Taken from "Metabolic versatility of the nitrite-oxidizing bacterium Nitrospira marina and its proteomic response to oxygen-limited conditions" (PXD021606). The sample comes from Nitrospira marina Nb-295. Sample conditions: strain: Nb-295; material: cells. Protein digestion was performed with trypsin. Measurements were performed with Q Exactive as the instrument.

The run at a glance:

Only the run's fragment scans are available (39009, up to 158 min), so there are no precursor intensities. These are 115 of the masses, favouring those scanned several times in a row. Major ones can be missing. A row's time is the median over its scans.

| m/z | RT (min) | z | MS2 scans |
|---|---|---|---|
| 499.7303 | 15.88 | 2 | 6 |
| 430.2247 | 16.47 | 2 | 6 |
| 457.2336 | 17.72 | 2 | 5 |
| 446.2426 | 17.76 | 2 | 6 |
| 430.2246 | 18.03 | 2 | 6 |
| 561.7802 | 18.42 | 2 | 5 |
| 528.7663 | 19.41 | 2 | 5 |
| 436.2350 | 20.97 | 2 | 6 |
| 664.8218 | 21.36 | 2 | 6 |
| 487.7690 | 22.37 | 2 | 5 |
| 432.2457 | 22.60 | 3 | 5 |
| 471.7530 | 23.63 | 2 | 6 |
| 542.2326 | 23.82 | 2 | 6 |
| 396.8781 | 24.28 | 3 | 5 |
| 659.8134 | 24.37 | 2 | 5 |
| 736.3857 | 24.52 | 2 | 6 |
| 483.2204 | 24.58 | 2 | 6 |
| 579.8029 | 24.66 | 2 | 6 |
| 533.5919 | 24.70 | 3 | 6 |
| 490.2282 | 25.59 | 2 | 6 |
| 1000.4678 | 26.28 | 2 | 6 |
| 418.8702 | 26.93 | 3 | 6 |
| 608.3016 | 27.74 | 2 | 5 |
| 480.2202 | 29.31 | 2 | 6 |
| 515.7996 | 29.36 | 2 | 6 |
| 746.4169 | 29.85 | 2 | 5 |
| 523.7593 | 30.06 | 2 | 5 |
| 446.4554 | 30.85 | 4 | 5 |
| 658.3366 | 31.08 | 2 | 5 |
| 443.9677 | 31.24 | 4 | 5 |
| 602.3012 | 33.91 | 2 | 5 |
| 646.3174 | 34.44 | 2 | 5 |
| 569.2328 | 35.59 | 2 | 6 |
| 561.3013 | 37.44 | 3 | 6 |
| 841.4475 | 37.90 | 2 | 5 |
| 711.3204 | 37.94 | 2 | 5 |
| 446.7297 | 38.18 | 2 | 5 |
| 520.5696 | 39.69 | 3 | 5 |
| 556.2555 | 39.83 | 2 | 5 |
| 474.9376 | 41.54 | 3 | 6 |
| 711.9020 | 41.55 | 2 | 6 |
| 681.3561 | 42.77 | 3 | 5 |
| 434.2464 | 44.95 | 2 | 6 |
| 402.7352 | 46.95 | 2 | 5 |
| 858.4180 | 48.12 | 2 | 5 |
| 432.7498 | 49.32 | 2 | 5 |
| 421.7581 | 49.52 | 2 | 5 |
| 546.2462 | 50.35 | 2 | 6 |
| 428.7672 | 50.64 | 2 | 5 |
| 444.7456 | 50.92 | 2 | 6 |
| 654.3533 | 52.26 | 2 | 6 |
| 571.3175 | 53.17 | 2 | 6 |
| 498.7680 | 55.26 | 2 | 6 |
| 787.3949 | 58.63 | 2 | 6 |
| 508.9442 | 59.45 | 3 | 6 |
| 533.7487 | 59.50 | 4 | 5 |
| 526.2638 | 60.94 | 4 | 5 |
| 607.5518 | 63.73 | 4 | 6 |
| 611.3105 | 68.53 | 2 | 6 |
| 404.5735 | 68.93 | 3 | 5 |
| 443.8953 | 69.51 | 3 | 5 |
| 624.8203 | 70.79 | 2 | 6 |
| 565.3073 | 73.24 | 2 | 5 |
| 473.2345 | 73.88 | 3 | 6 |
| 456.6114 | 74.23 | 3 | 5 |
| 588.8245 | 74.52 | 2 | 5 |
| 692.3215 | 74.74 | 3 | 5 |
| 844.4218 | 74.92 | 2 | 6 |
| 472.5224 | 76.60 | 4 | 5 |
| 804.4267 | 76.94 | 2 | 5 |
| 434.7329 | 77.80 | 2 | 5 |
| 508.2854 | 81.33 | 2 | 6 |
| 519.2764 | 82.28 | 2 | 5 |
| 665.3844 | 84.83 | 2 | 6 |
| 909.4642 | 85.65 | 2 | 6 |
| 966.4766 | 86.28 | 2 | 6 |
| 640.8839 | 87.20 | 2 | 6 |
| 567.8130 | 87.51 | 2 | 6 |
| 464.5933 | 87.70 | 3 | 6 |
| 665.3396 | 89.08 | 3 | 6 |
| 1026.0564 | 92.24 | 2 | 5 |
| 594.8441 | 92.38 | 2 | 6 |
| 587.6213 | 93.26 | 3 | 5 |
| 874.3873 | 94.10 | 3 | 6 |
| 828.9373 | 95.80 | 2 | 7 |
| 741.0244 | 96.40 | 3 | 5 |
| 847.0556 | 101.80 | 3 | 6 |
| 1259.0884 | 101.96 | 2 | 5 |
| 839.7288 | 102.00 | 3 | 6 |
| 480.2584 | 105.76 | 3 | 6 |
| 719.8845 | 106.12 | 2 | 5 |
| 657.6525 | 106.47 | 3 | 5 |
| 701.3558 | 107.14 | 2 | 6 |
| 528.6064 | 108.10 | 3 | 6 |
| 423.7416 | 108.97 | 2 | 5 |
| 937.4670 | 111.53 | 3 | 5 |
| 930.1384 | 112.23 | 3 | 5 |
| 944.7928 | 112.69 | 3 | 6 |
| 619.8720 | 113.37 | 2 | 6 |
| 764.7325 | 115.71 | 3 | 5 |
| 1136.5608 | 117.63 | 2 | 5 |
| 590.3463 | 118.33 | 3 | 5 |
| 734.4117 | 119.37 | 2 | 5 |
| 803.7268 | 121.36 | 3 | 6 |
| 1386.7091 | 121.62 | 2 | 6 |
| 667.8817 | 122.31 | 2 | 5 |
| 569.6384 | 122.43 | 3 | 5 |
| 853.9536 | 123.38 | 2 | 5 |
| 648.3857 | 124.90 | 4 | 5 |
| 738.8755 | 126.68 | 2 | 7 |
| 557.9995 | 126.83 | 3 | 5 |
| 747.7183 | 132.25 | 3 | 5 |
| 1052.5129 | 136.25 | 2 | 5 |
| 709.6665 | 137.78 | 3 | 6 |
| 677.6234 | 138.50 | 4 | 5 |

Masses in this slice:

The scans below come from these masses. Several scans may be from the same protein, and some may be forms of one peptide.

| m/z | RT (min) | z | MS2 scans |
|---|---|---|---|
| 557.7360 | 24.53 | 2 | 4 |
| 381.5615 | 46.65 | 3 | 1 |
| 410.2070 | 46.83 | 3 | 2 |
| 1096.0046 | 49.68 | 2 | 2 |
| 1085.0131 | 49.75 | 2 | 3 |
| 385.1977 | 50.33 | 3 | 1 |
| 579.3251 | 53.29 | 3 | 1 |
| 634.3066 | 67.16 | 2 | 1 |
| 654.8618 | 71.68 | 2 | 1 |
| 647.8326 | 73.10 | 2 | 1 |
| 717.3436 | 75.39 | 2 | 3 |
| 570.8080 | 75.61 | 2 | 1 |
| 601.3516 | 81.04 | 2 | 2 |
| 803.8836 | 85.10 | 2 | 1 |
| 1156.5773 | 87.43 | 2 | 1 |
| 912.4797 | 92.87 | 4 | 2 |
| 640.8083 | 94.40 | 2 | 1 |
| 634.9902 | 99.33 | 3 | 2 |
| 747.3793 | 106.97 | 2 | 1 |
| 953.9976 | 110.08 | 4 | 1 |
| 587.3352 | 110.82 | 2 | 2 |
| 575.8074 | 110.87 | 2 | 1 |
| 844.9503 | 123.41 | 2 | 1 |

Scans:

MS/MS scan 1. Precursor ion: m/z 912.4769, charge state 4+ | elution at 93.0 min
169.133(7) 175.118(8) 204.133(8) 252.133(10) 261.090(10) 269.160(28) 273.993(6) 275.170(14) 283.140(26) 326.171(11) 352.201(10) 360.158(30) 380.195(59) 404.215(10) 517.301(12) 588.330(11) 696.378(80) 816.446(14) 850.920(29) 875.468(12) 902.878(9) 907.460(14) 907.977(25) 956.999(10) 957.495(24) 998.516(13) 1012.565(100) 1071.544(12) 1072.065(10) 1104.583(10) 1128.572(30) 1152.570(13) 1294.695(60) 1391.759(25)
Peak annotations: none made
Assignment: no confident match

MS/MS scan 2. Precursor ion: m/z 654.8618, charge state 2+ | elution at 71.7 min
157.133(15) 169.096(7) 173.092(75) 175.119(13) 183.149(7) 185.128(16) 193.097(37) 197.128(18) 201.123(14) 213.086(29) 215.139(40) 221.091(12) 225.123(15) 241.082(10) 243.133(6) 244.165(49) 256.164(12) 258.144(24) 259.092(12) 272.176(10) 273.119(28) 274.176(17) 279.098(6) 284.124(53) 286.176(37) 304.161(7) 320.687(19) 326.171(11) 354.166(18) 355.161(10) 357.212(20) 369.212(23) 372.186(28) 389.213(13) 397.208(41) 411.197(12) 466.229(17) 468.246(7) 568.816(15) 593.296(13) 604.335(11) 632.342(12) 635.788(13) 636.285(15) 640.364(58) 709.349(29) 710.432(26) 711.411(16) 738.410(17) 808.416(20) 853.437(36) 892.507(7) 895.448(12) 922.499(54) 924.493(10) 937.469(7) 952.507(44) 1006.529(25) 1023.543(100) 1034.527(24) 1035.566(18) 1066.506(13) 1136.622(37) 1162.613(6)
Peak annotations: 173.092 b(2), 256.164 AIA internal, 258.144 y(2)-NH3, 286.176 b(3), 357.212 b(4), 372.186 y(3)-NH3, 389.213 y(3), 468.246 y(8)-NH3^2, 568.816 y(10)^2, 593.296 b(6), 604.335 y(11)^2, 853.437 y(7), 952.507 y(8), 1023.543 y(9), 1136.622 y(10), 1162.613 b(11)
Assignment: TAIAVDTIINQK with a sodium ion in place of a proton (+21.982 Da) (unlocalised)
How sure: 90%
Protein: ATP synthase subunit alpha (atpA, A0ABM8QMB7, Nitrospira defluvii)

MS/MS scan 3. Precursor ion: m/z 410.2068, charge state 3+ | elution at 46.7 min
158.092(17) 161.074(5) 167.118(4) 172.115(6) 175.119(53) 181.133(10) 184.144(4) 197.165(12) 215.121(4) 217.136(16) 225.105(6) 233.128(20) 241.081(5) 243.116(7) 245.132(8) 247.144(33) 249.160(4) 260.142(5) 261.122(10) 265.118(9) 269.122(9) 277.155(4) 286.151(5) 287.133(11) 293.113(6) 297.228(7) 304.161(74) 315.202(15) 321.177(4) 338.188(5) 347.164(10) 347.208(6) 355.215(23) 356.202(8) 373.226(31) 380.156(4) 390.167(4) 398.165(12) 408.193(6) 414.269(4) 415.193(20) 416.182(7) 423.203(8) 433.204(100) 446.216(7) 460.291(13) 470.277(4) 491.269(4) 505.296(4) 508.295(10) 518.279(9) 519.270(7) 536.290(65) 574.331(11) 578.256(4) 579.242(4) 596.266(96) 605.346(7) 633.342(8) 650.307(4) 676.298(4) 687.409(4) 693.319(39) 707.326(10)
Peak annotations: 158.092 y(1)-NH3, 175.119 y(1), 217.136 ML-CO internal, 233.128 YP-CO internal, 243.116 b(2)-NH3, 245.132 ML internal, 249.160 LY-CO internal, 260.142 b(2), 261.122 YP internal, 265.118 YE-CO internal, 277.155 LY internal, 286.151 y(2)-H2O, 287.133 y(2)-NH3, 293.113 YE internal, 304.161 y(2), 347.164 y(5)^2, 355.215 b(3)-H2O, 356.202 b(3)-NH3, 373.226 b(3), 390.167 PYE internal, 408.193 MLY internal, 415.193 y(3)-H2O, 416.182 y(3)-NH3, 433.204 y(3), 508.295 a(4), 518.279 b(4)-H2O, 536.290 b(4), 578.256 y(4)-H2O, 579.242 y(4)-NH3, 596.266 y(4), 605.346 a(5), 633.342 b(5), 676.298 y(5)-NH3, 693.319 y(5)
Assignment: KMLYPYEER
How sure: 99%
Protein: Putative Nitrite oxidoreductase, beta subunit (NITMOv2_4027, A0A0K2GHK9, Nitrospira moscoviensis)

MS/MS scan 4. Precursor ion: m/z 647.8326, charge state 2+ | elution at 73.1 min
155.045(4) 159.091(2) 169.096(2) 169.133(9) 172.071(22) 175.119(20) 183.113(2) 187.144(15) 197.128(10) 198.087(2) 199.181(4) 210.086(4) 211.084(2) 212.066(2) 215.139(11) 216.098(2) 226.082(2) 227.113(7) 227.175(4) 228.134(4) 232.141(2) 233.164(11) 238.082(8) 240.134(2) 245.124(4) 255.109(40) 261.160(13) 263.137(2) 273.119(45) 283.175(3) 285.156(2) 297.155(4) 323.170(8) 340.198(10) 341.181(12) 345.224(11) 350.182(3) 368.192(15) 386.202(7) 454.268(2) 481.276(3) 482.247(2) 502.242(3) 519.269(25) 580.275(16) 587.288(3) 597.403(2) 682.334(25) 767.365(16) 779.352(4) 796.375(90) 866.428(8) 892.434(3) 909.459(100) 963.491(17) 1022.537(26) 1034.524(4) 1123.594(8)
Peak annotations: 155.045 b(2)-NH3, 172.071 b(2), 187.144 TL-CO internal, 197.128 TL-H2O internal, 198.087 NT-H2O internal, 199.181 LL-CO internal, 215.139 TL internal, 216.098 NT internal, 227.175 LL internal, 228.134 LN internal, 245.124 a(3), 255.109 b(3)-H2O, 273.119 b(3), 368.192 b(4)-H2O, 386.202 b(4), 481.276 b(5)-H2O, 502.242 y(4)-NH3, 519.269 y(4), 682.334 y(5), 779.352 y(6)-NH3, 796.375 y(6), 892.434 y(7)-NH3, 909.459 y(7), 1022.537 y(8), 1123.594 y(9)
Assignment: GNTLLNYC[+57.0215]GIR[+14.0157]
How sure: 30%
Protein: Methyltransferase family protein (NITMOv2_3406, A0A0K2GFR1, Nitrospira moscoviensis), if the peptide is right

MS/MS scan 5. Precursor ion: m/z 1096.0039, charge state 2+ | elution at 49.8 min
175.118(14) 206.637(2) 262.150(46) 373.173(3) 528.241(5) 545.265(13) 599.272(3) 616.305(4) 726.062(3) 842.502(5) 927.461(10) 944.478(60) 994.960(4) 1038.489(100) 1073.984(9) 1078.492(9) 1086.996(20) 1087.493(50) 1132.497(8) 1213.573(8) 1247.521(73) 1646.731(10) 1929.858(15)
Peak annotations: 175.118 y(1), 262.150 y(2), 373.173 b(4), 528.241 y(5)-NH3, 545.265 y(5), 599.272 y(6)-NH3, 616.305 y(6), 927.461 y(9)-NH3, 944.478 y(9), 994.960 y(20)^2, 1038.489 y(21)^2, 1078.492 b(12)-H2O, 1086.996 precursor-H2O^2, 1087.493 precursor-NH3^2, 1247.521 b(13), 1646.731 b(17), 1929.858 b(20)
Assignment: DSLGANVGNNPGEQTVAPGESR and a sodium ion in place of a proton (+21.982 Da), position not fixed by the fragments
How sure: 40%
Protein: a variant or close relative of Plastocyanin-like domain-containing protein (NITMOv2_4529, A0A0K2GIY6, Nitrospira moscoviensis), if the peptide is right

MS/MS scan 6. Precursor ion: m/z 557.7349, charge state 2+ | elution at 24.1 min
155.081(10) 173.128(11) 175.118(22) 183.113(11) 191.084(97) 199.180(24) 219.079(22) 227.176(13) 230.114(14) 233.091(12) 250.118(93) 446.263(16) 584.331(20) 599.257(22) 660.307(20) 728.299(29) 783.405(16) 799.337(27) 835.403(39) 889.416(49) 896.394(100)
Peak annotations: 155.081 b(2)-CH4SO, 175.118 y(1), 191.084 a(2), 219.079 b(2), 599.257 y(4), 728.299 y(5), 799.337 y(6), 896.394 y(7)
Assignment: M[+15.9949]APAESYC[+71.0371]R
How sure: 70%
Protein: Ferredoxin oxidoreductase (NSPZN2_10340, A0ABM8QFF9, Nitrospira defluvii), if the peptide is right

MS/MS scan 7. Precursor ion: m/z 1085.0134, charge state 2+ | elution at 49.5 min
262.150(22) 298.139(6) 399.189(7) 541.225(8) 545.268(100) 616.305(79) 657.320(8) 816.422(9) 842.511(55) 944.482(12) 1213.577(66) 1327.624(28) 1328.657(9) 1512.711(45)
Peak annotations: 262.150 y(2), 298.139 b(3)-H2O, 541.225 b(6)-NH3, 545.268 y(5), 616.305 y(6), 657.320 b(7), 816.422 y(8), 944.482 y(9), 1512.711 y(15)
Assignment: DSLGANVGNNPGEQTVAPGESR
How sure: 90%
Protein: a variant or close relative of Plastocyanin-like domain-containing protein (NITMOv2_4529, A0A0K2GIY6, Nitrospira moscoviensis)

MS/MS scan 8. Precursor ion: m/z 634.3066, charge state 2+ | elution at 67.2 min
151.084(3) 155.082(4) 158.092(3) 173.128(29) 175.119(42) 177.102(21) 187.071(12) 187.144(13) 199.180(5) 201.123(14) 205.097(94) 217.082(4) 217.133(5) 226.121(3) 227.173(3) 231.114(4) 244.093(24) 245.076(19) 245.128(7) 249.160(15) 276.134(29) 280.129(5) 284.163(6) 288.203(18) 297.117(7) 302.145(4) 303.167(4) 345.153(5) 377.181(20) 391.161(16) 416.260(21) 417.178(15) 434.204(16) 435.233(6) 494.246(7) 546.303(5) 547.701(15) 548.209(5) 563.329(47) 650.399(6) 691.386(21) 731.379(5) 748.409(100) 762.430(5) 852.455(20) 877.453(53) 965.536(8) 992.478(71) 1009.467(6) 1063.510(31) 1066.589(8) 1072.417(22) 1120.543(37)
Peak annotations: 158.092 y(1)-NH3, 175.119 y(1), 177.102 a(2), 187.071 AD internal, 205.097 b(2), 217.082 DE-CO internal, 244.093 GAD internal, 245.076 DE internal, 276.134 b(3), 288.203 y(2), 391.161 b(4), 416.260 y(3), 546.303 y(4)-NH3, 563.329 y(4), 691.386 y(5), 731.379 y(6)-NH3, 748.409 y(6), 877.453 y(7), 992.478 y(8), 1063.510 y(9), 1120.543 y(10)
Assignment: FGADEGQFQIR
How sure: 99%
Protein: TonB-dependent receptor (NSPZN2_10658, A0ABM8QJN7, Nitrospira defluvii)

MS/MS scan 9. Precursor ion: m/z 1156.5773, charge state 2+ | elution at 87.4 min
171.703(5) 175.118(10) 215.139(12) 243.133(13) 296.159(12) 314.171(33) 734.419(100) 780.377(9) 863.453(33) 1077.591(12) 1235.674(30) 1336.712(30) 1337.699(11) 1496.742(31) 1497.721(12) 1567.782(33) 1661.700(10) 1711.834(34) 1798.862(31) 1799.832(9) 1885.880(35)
Peak annotations: 175.118 y(1), 215.139 a(2), 243.133 b(2), 296.159 b(3)-H2O, 314.171 b(3), 734.419 y(6), 863.453 y(7), 1077.591 y(9), 1235.674 y(11), 1336.712 y(12), 1496.742 y(13), 1567.782 y(14), 1711.834 y(16), 1798.862 y(17), 1885.880 y(18)
Assignment: EIALSSGSAC[+57.0215]TSATLEPSYVLR
How sure: 99%
Protein: Cysteine desulfurase IscS (iscS, A0ABM8QWA2, Nitrospira defluvii)

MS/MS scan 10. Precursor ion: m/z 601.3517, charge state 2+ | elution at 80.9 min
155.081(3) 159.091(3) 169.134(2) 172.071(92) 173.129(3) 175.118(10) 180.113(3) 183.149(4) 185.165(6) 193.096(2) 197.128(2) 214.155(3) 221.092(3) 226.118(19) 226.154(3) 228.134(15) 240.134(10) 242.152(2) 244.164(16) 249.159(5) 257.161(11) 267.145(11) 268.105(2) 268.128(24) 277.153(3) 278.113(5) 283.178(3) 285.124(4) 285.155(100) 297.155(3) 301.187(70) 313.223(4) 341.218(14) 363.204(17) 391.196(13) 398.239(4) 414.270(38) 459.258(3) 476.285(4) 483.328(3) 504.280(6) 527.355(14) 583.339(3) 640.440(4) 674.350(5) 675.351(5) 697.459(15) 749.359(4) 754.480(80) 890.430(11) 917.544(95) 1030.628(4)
Peak annotations: 155.081 GP internal, 172.071 b(2), 193.096 YG-CO internal, 221.092 YG internal, 226.154 y(2)-H2O, 242.152 GAL internal, 244.164 y(2), 249.159 LY-CO internal, 257.161 a(3), 267.145 b(3)-H2O, 268.128 b(3)-NH3, 277.153 LY internal, 283.178 y(3)-H2O, 285.155 b(3), 301.187 y(3), 341.218 GALV internal, 391.196 GLYG internal, 414.270 y(4), 697.459 y(7), 754.480 y(8), 917.544 y(9), 1030.628 y(10)
Assignment: NGLYGALVIGPK
How sure: 90%
Next best: NGLYGAVLIGPK (prob. 10%)
These differ by one swap of neighbours.
Protein: Plastocyanin-like domain-containing protein (NITMOv2_4529, A0A0K2GIY6, Nitrospira moscoviensis)

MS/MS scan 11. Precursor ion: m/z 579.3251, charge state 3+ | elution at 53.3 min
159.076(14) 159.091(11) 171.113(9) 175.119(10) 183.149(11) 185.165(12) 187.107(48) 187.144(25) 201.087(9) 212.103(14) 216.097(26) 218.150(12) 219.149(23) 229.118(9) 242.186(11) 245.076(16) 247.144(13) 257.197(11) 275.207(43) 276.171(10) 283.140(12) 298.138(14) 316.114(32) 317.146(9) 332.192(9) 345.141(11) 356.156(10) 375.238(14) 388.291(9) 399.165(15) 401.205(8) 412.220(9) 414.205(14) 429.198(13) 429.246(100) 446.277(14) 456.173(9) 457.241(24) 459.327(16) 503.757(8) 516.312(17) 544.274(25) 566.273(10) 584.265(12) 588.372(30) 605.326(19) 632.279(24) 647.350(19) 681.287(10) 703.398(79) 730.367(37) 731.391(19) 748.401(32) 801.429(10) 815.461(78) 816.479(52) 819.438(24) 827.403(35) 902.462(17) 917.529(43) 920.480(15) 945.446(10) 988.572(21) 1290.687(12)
Peak annotations: none made
Assignment: unidentified

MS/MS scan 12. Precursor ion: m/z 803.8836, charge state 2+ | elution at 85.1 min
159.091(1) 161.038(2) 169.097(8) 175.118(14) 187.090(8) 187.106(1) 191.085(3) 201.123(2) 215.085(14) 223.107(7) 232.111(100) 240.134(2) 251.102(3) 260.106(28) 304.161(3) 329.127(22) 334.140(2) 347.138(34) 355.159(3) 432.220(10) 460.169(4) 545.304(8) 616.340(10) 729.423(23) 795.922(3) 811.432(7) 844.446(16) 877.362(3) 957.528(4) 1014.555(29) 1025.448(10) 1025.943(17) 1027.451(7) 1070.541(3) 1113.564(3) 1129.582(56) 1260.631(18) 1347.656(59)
Peak annotations: none made
Assignment: unidentified

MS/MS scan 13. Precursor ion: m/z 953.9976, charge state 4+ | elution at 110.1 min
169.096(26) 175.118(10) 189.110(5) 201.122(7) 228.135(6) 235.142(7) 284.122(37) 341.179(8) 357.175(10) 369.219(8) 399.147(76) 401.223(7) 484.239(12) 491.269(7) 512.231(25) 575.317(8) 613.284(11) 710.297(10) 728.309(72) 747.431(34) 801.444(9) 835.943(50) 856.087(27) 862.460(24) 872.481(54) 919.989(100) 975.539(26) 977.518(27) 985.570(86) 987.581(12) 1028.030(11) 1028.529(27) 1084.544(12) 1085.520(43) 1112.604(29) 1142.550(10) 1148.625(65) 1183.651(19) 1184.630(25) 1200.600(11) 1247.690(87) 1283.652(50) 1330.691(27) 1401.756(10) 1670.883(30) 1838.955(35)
Peak annotations: 169.096 b(2)-NH3, 175.118 y(1), 201.122 SI internal, 228.135 VQ internal, 235.142 b(5)-H2O^2, 284.122 PAD internal, 341.179 APAT internal, 369.219 b(4)-NH3, 399.147 PADD internal, 401.223 b(8)^2, 512.231 PADDL internal, 613.284 PADDLT internal, 747.431 y(7), 801.444 b(8), 835.943 y(16)^2, 856.087 y(25)^3, 862.460 y(8), 872.481 b(9), 919.989 y(18)^2, 975.539 y(9), 977.518 y(19)^2, 985.570 b(10), 1028.030 y(20)^2, 1112.604 y(10), 1148.625 b(11), 1183.651 y(11), 1184.630 b(35)^3, 1247.690 b(12), 1283.652 y(25)^2, 1330.691 y(12), 1401.756 y(13), 1670.883 y(16), 1838.955 y(18)
Assignment: KGSITSVQAIYVPADDLTDPAPATAFAHLDATTVLSR
How sure: 99%
Protein: ATP synthase subunit beta (atpD, A0ABN7KQ02, Nitrospira defluvii)

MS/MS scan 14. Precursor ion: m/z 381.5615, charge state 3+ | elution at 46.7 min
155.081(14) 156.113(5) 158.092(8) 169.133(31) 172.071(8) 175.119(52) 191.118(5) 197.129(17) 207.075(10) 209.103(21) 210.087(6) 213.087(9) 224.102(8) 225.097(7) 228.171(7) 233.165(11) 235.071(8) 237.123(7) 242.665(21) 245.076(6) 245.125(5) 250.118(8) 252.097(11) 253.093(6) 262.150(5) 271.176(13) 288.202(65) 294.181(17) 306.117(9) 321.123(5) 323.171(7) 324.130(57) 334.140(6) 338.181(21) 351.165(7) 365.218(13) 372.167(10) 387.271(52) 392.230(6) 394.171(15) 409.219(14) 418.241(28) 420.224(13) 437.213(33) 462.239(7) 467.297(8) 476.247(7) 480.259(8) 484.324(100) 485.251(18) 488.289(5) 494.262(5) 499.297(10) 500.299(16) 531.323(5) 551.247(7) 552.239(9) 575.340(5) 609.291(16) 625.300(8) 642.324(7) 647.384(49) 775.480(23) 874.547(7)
Peak annotations: 155.081 GP internal, 158.092 y(1)-NH3, 169.133 PV-CO internal, 172.071 b(2), 175.119 y(1), 197.129 PV internal, 228.171 VK internal, 242.665 y(4)^2, 252.097 b(3)-NH3, 271.176 y(2)-NH3, 288.202 y(2), 351.165 b(4)-NH3, 387.271 y(3), 467.297 y(4)-NH3, 484.324 y(4), 488.289 PVKY internal, 642.324 b(6)-NH3, 647.384 y(5), 775.480 y(6), 874.547 y(7)
Assignment: NGPVKYPVIR
How sure: 99%
Protein: Plastocyanin-like domain-containing protein (NITMOv2_4529, A0A0K2GIY6, Nitrospira moscoviensis)

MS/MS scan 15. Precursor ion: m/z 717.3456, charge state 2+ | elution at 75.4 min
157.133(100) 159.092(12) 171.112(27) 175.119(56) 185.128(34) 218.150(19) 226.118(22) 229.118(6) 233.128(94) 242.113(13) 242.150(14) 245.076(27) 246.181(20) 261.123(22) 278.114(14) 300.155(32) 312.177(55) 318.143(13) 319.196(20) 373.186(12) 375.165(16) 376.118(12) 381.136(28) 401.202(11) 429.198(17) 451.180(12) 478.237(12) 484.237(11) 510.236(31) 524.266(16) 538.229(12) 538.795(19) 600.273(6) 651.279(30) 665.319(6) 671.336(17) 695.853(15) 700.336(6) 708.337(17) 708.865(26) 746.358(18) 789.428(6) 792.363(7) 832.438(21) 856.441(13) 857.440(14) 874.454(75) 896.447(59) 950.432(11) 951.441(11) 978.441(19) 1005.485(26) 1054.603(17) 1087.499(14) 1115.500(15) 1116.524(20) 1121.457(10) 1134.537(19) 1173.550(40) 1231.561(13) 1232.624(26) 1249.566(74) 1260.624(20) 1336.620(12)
Peak annotations: none made
Assignment: unassigned

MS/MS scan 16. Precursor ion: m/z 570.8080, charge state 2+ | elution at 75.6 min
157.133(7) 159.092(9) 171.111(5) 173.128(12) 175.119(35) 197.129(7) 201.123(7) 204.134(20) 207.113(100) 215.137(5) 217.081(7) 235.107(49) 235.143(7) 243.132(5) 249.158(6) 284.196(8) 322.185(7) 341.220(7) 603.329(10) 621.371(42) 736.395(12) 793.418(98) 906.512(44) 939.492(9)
Peak annotations: 171.111 LG internal, 173.128 TV-CO internal, 175.119 y(1), 201.123 TV internal, 207.113 a(2), 217.081 DT internal, 235.107 b(2), 322.185 y(2), 621.371 y(5), 736.395 y(6), 793.418 y(7), 906.512 y(8)
Assignment: AYLGDTVVFR
How sure: 99%
Protein: Plastocyanin-like domain-containing protein (NITMOv2_4529, A0A0K2GIY6, Nitrospira moscoviensis)

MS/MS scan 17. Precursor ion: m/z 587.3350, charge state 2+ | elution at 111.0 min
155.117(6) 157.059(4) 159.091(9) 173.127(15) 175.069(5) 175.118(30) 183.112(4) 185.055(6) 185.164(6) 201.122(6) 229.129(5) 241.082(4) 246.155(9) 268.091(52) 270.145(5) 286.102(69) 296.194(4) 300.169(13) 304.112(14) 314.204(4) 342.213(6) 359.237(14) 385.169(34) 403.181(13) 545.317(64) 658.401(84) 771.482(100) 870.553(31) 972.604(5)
Peak annotations: 159.091 W immonium, 173.127 TV-CO internal, 175.069 a(2), 175.118 y(1), 183.112 TV-H2O internal, 185.055 b(2)-H2O, 201.122 TV internal, 229.129 y(2)-NH3, 246.155 y(2), 286.102 b(3)-H2O, 296.194 TVL-H2O internal, 300.169 LW internal, 304.112 b(3), 314.204 TVL internal, 342.213 y(3)-NH3, 359.237 y(3), 385.169 b(4)-H2O, 403.181 b(4), 545.317 y(4), 658.401 y(5), 771.482 y(6), 870.553 y(7)
Assignment: DSTVLLWLAR
How sure: 99%
Protein: Sulfate adenylyltransferase subunit 2 (cysD, A0A0K2G762, Nitrospira moscoviensis)

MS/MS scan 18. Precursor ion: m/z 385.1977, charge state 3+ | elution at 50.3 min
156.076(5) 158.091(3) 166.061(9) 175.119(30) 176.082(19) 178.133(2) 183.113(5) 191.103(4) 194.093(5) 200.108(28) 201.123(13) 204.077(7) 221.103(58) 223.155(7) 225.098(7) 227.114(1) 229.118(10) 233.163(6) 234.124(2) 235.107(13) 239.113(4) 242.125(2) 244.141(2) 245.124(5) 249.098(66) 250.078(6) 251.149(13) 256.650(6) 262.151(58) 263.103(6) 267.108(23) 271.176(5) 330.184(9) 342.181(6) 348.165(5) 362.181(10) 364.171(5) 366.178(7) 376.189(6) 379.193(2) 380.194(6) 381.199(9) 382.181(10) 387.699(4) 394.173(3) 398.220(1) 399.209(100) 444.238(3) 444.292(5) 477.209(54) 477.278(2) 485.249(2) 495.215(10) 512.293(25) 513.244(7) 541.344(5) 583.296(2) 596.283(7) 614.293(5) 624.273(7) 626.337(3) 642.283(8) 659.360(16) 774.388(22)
Peak annotations: none made
Assignment: none found

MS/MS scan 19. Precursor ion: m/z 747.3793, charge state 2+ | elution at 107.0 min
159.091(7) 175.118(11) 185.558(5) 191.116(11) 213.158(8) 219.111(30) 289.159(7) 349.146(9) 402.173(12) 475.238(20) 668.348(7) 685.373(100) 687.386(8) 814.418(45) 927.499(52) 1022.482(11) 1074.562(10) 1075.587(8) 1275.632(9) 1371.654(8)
Peak annotations: 159.091 W immonium, 175.118 y(1), 191.116 a(2), 219.111 b(2), 289.159 y(2), 349.146 NSF internal, 402.173 b(4)-H2O, 475.238 y(3), 668.348 y(5)-NH3, 685.373 y(5), 814.418 y(6), 927.499 y(7), 1074.562 y(8), 1275.632 y(10)
Assignment: FANSFLEPIWNR
How sure: 99%
Protein: Glucose-6-phosphate 1-dehydrogenase (zwf, A0ABM8SAB6, Nitrospira defluvii)

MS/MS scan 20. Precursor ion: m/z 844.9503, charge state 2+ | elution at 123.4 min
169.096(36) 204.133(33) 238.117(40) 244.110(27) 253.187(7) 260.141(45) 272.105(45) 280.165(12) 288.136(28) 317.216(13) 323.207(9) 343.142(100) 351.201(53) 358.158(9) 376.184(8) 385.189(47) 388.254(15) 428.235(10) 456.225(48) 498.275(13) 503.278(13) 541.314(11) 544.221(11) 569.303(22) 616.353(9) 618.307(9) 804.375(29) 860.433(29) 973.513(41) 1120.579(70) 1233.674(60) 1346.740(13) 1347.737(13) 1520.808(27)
Peak annotations: 169.096 b(2), 204.133 y(2), 244.110 PC[+71.0371]-CO internal, 260.141 C[+71.0371]I-CO internal, 272.105 PC[+71.0371] internal, 288.136 C[+71.0371]I internal, 317.216 y(3), 343.142 b(3), 358.158 IDE internal, 376.184 FID internal, 385.189 PC[+71.0371]I internal, 388.254 y(4), 456.225 b(4), 498.275 PC[+71.0371]II internal, 503.278 y(5), 541.314 a(5), 569.303 b(5), 860.433 y(8), 973.513 y(9), 1120.579 y(10), 1233.674 y(11), 1346.740 y(12), 1347.737 y(12)+i, 1520.808 y(13)
Assignment: APC[+71.0371]IIFIDELDALGK
How sure: 85%
Protein: ATP-dependent zinc metalloprotease FtsH (ftsH, A0A0K2GHB2, Nitrospira moscoviensis)

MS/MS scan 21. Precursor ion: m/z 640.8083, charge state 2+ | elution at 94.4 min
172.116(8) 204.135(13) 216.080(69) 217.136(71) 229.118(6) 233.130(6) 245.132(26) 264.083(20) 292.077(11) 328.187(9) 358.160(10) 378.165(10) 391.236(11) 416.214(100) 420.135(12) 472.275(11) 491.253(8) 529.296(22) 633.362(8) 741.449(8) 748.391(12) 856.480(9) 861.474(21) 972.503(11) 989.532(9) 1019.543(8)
Peak annotations: 264.083 a(2), 292.077 b(2), 358.160 DLE internal, 391.236 y(3), 420.135 b(3), 633.362 y(5), 748.391 y(6), 861.474 y(7), 972.503 y(8)-NH3, 989.532 y(8)
Assignment: C[+57.0215]MQIDLEMLK
How sure: 99%
Protein: AmmeMemoRadiSam system protein B (NIDE2493, D8PG16, Nitrospira defluvii)

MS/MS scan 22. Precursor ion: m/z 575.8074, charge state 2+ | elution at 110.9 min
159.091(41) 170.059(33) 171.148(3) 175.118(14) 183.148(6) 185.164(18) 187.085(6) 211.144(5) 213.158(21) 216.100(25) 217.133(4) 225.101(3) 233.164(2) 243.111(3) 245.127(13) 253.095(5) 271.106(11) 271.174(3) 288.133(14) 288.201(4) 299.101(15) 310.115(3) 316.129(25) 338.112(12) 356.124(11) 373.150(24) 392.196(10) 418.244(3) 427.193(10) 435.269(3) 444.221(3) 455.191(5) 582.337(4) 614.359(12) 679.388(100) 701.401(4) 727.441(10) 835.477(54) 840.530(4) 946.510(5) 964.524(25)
Peak annotations: 159.091 W immonium, 217.133 PF-CO internal, 245.127 PF internal, 271.174 y(2)-NH3, 288.133 a(2), 288.201 y(2), 316.129 b(2), 373.150 b(3), 392.196 PFF internal, 418.244 y(7)^2, 435.269 y(3), 582.337 y(4), 679.388 y(5), 835.477 y(7), 946.510 y(8)-H2O, 964.524 y(8)
Assignment: WEGVPFFVR[+14.0157]
How sure: 65%
Protein: Glucose-6-phosphate 1-dehydrogenase (zwf, A0ABM8SAB6, Nitrospira defluvii), if the peptide is right

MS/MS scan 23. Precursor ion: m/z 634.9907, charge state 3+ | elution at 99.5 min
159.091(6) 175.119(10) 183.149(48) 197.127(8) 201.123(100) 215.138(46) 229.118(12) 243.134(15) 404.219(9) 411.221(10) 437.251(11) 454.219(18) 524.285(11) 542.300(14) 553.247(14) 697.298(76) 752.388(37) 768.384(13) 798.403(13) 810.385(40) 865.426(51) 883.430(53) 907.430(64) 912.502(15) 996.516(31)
Peak annotations: 201.123 a(2), 229.118 b(2), 411.221 b(4)-H2O, 437.251 SLVH internal, 454.219 y(8)^2, 553.247 y(4), 697.298 y(6), 752.388 b(7), 810.385 y(7), 865.426 b(8)-H2O, 883.430 b(8), 907.430 y(8), 996.516 b(9)
Assignment: DLSLVHSMIPLGSC[+71.0371]TMK
How sure: 35%
Protein: Glycine dehydrogenase (decarboxylating) (gcvP, A0A0K2G6R6, Nitrospira moscoviensis), if the peptide is right

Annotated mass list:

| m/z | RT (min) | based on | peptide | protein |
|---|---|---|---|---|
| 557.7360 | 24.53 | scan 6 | M[+15.9949]APAESYC[+71.0371]R (uncertain) | Ferredoxin oxidoreductase (A0ABM8QFF9), if the peptide is right |
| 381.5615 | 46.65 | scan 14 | NGPVKYPVIR | Plastocyanin-like domain-containing protein (A0A0K2GIY6) |
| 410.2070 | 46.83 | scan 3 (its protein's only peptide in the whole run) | KMLYPYEER | Putative Nitrite oxidoreductase, beta subunit (A0A0K2GHK9) (rests on one peptide) |
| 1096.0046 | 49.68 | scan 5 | DSLGANVGNNPGEQTVAPGESR with a sodium ion in place of a proton (+21.982 Da); the site is not settled (only a guess) | a variant or close relative of Plastocyanin-like domain-containing protein (A0A0K2GIY6), if the peptide is right |
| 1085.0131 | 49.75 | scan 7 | DSLGANVGNNPGEQTVAPGESR | a variant or close relative of Plastocyanin-like domain-containing protein (A0A0K2GIY6) |
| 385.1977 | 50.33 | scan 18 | unknown | - |
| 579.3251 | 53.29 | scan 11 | unknown | - |
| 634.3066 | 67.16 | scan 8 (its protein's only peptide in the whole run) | FGADEGQFQIR | TonB-dependent receptor (A0ABM8QJN7) (rests on one peptide) |
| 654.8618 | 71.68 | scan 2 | TAIAVDTIINQK + a sodium ion in place of a proton (+21.982 Da) (site open) | atpA |
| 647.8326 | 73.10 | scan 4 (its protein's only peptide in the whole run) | GNTLLNYC[+57.0215]GIR[+14.0157] (only a guess) | Methyltransferase family protein (A0A0K2GFR1), if the peptide is right (rests on one peptide) |
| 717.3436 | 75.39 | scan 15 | unknown | - |
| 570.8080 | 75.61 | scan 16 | AYLGDTVVFR | Plastocyanin-like domain-containing protein (A0A0K2GIY6) |
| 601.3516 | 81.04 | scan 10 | NGLYGALVIGPK | Plastocyanin-like domain-containing protein (A0A0K2GIY6) |
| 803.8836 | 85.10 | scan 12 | unknown | - |
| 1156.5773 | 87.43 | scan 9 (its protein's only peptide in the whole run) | EIALSSGSAC[+57.0215]TSATLEPSYVLR | iscS (rests on one peptide) |
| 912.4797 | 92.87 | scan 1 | unknown | - |
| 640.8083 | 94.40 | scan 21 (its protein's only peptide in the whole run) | C[+57.0215]MQIDLEMLK | AmmeMemoRadiSam system protein B (D8PG16) (rests on one peptide) |
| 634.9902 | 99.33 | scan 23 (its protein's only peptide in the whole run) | DLSLVHSMIPLGSC[+71.0371]TMK (only a guess) | gcvP, if the peptide is right (rests on one peptide) |
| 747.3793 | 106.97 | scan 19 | FANSFLEPIWNR | zwf |
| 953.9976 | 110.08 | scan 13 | KGSITSVQAIYVPADDLTDPAPATAFAHLDATTVLSR | atpD |
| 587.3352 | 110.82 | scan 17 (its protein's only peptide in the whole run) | DSTVLLWLAR | cysD (rests on one peptide) |
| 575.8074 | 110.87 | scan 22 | WEGVPFFVR[+14.0157] (uncertain) | zwf, if the peptide is right |
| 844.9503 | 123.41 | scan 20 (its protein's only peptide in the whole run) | APC[+71.0371]IIFIDELDALGK | ftsH (rests on one peptide) |

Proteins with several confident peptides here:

- Scans 7, 10, 14 and 16: 4 peptides of Plastocyanin-like domain-containing protein (NITMOv2_4529, A0A0K2GIY6, Nitrospira moscoviensis) or of its close relatives. Scan 5 may belong here too.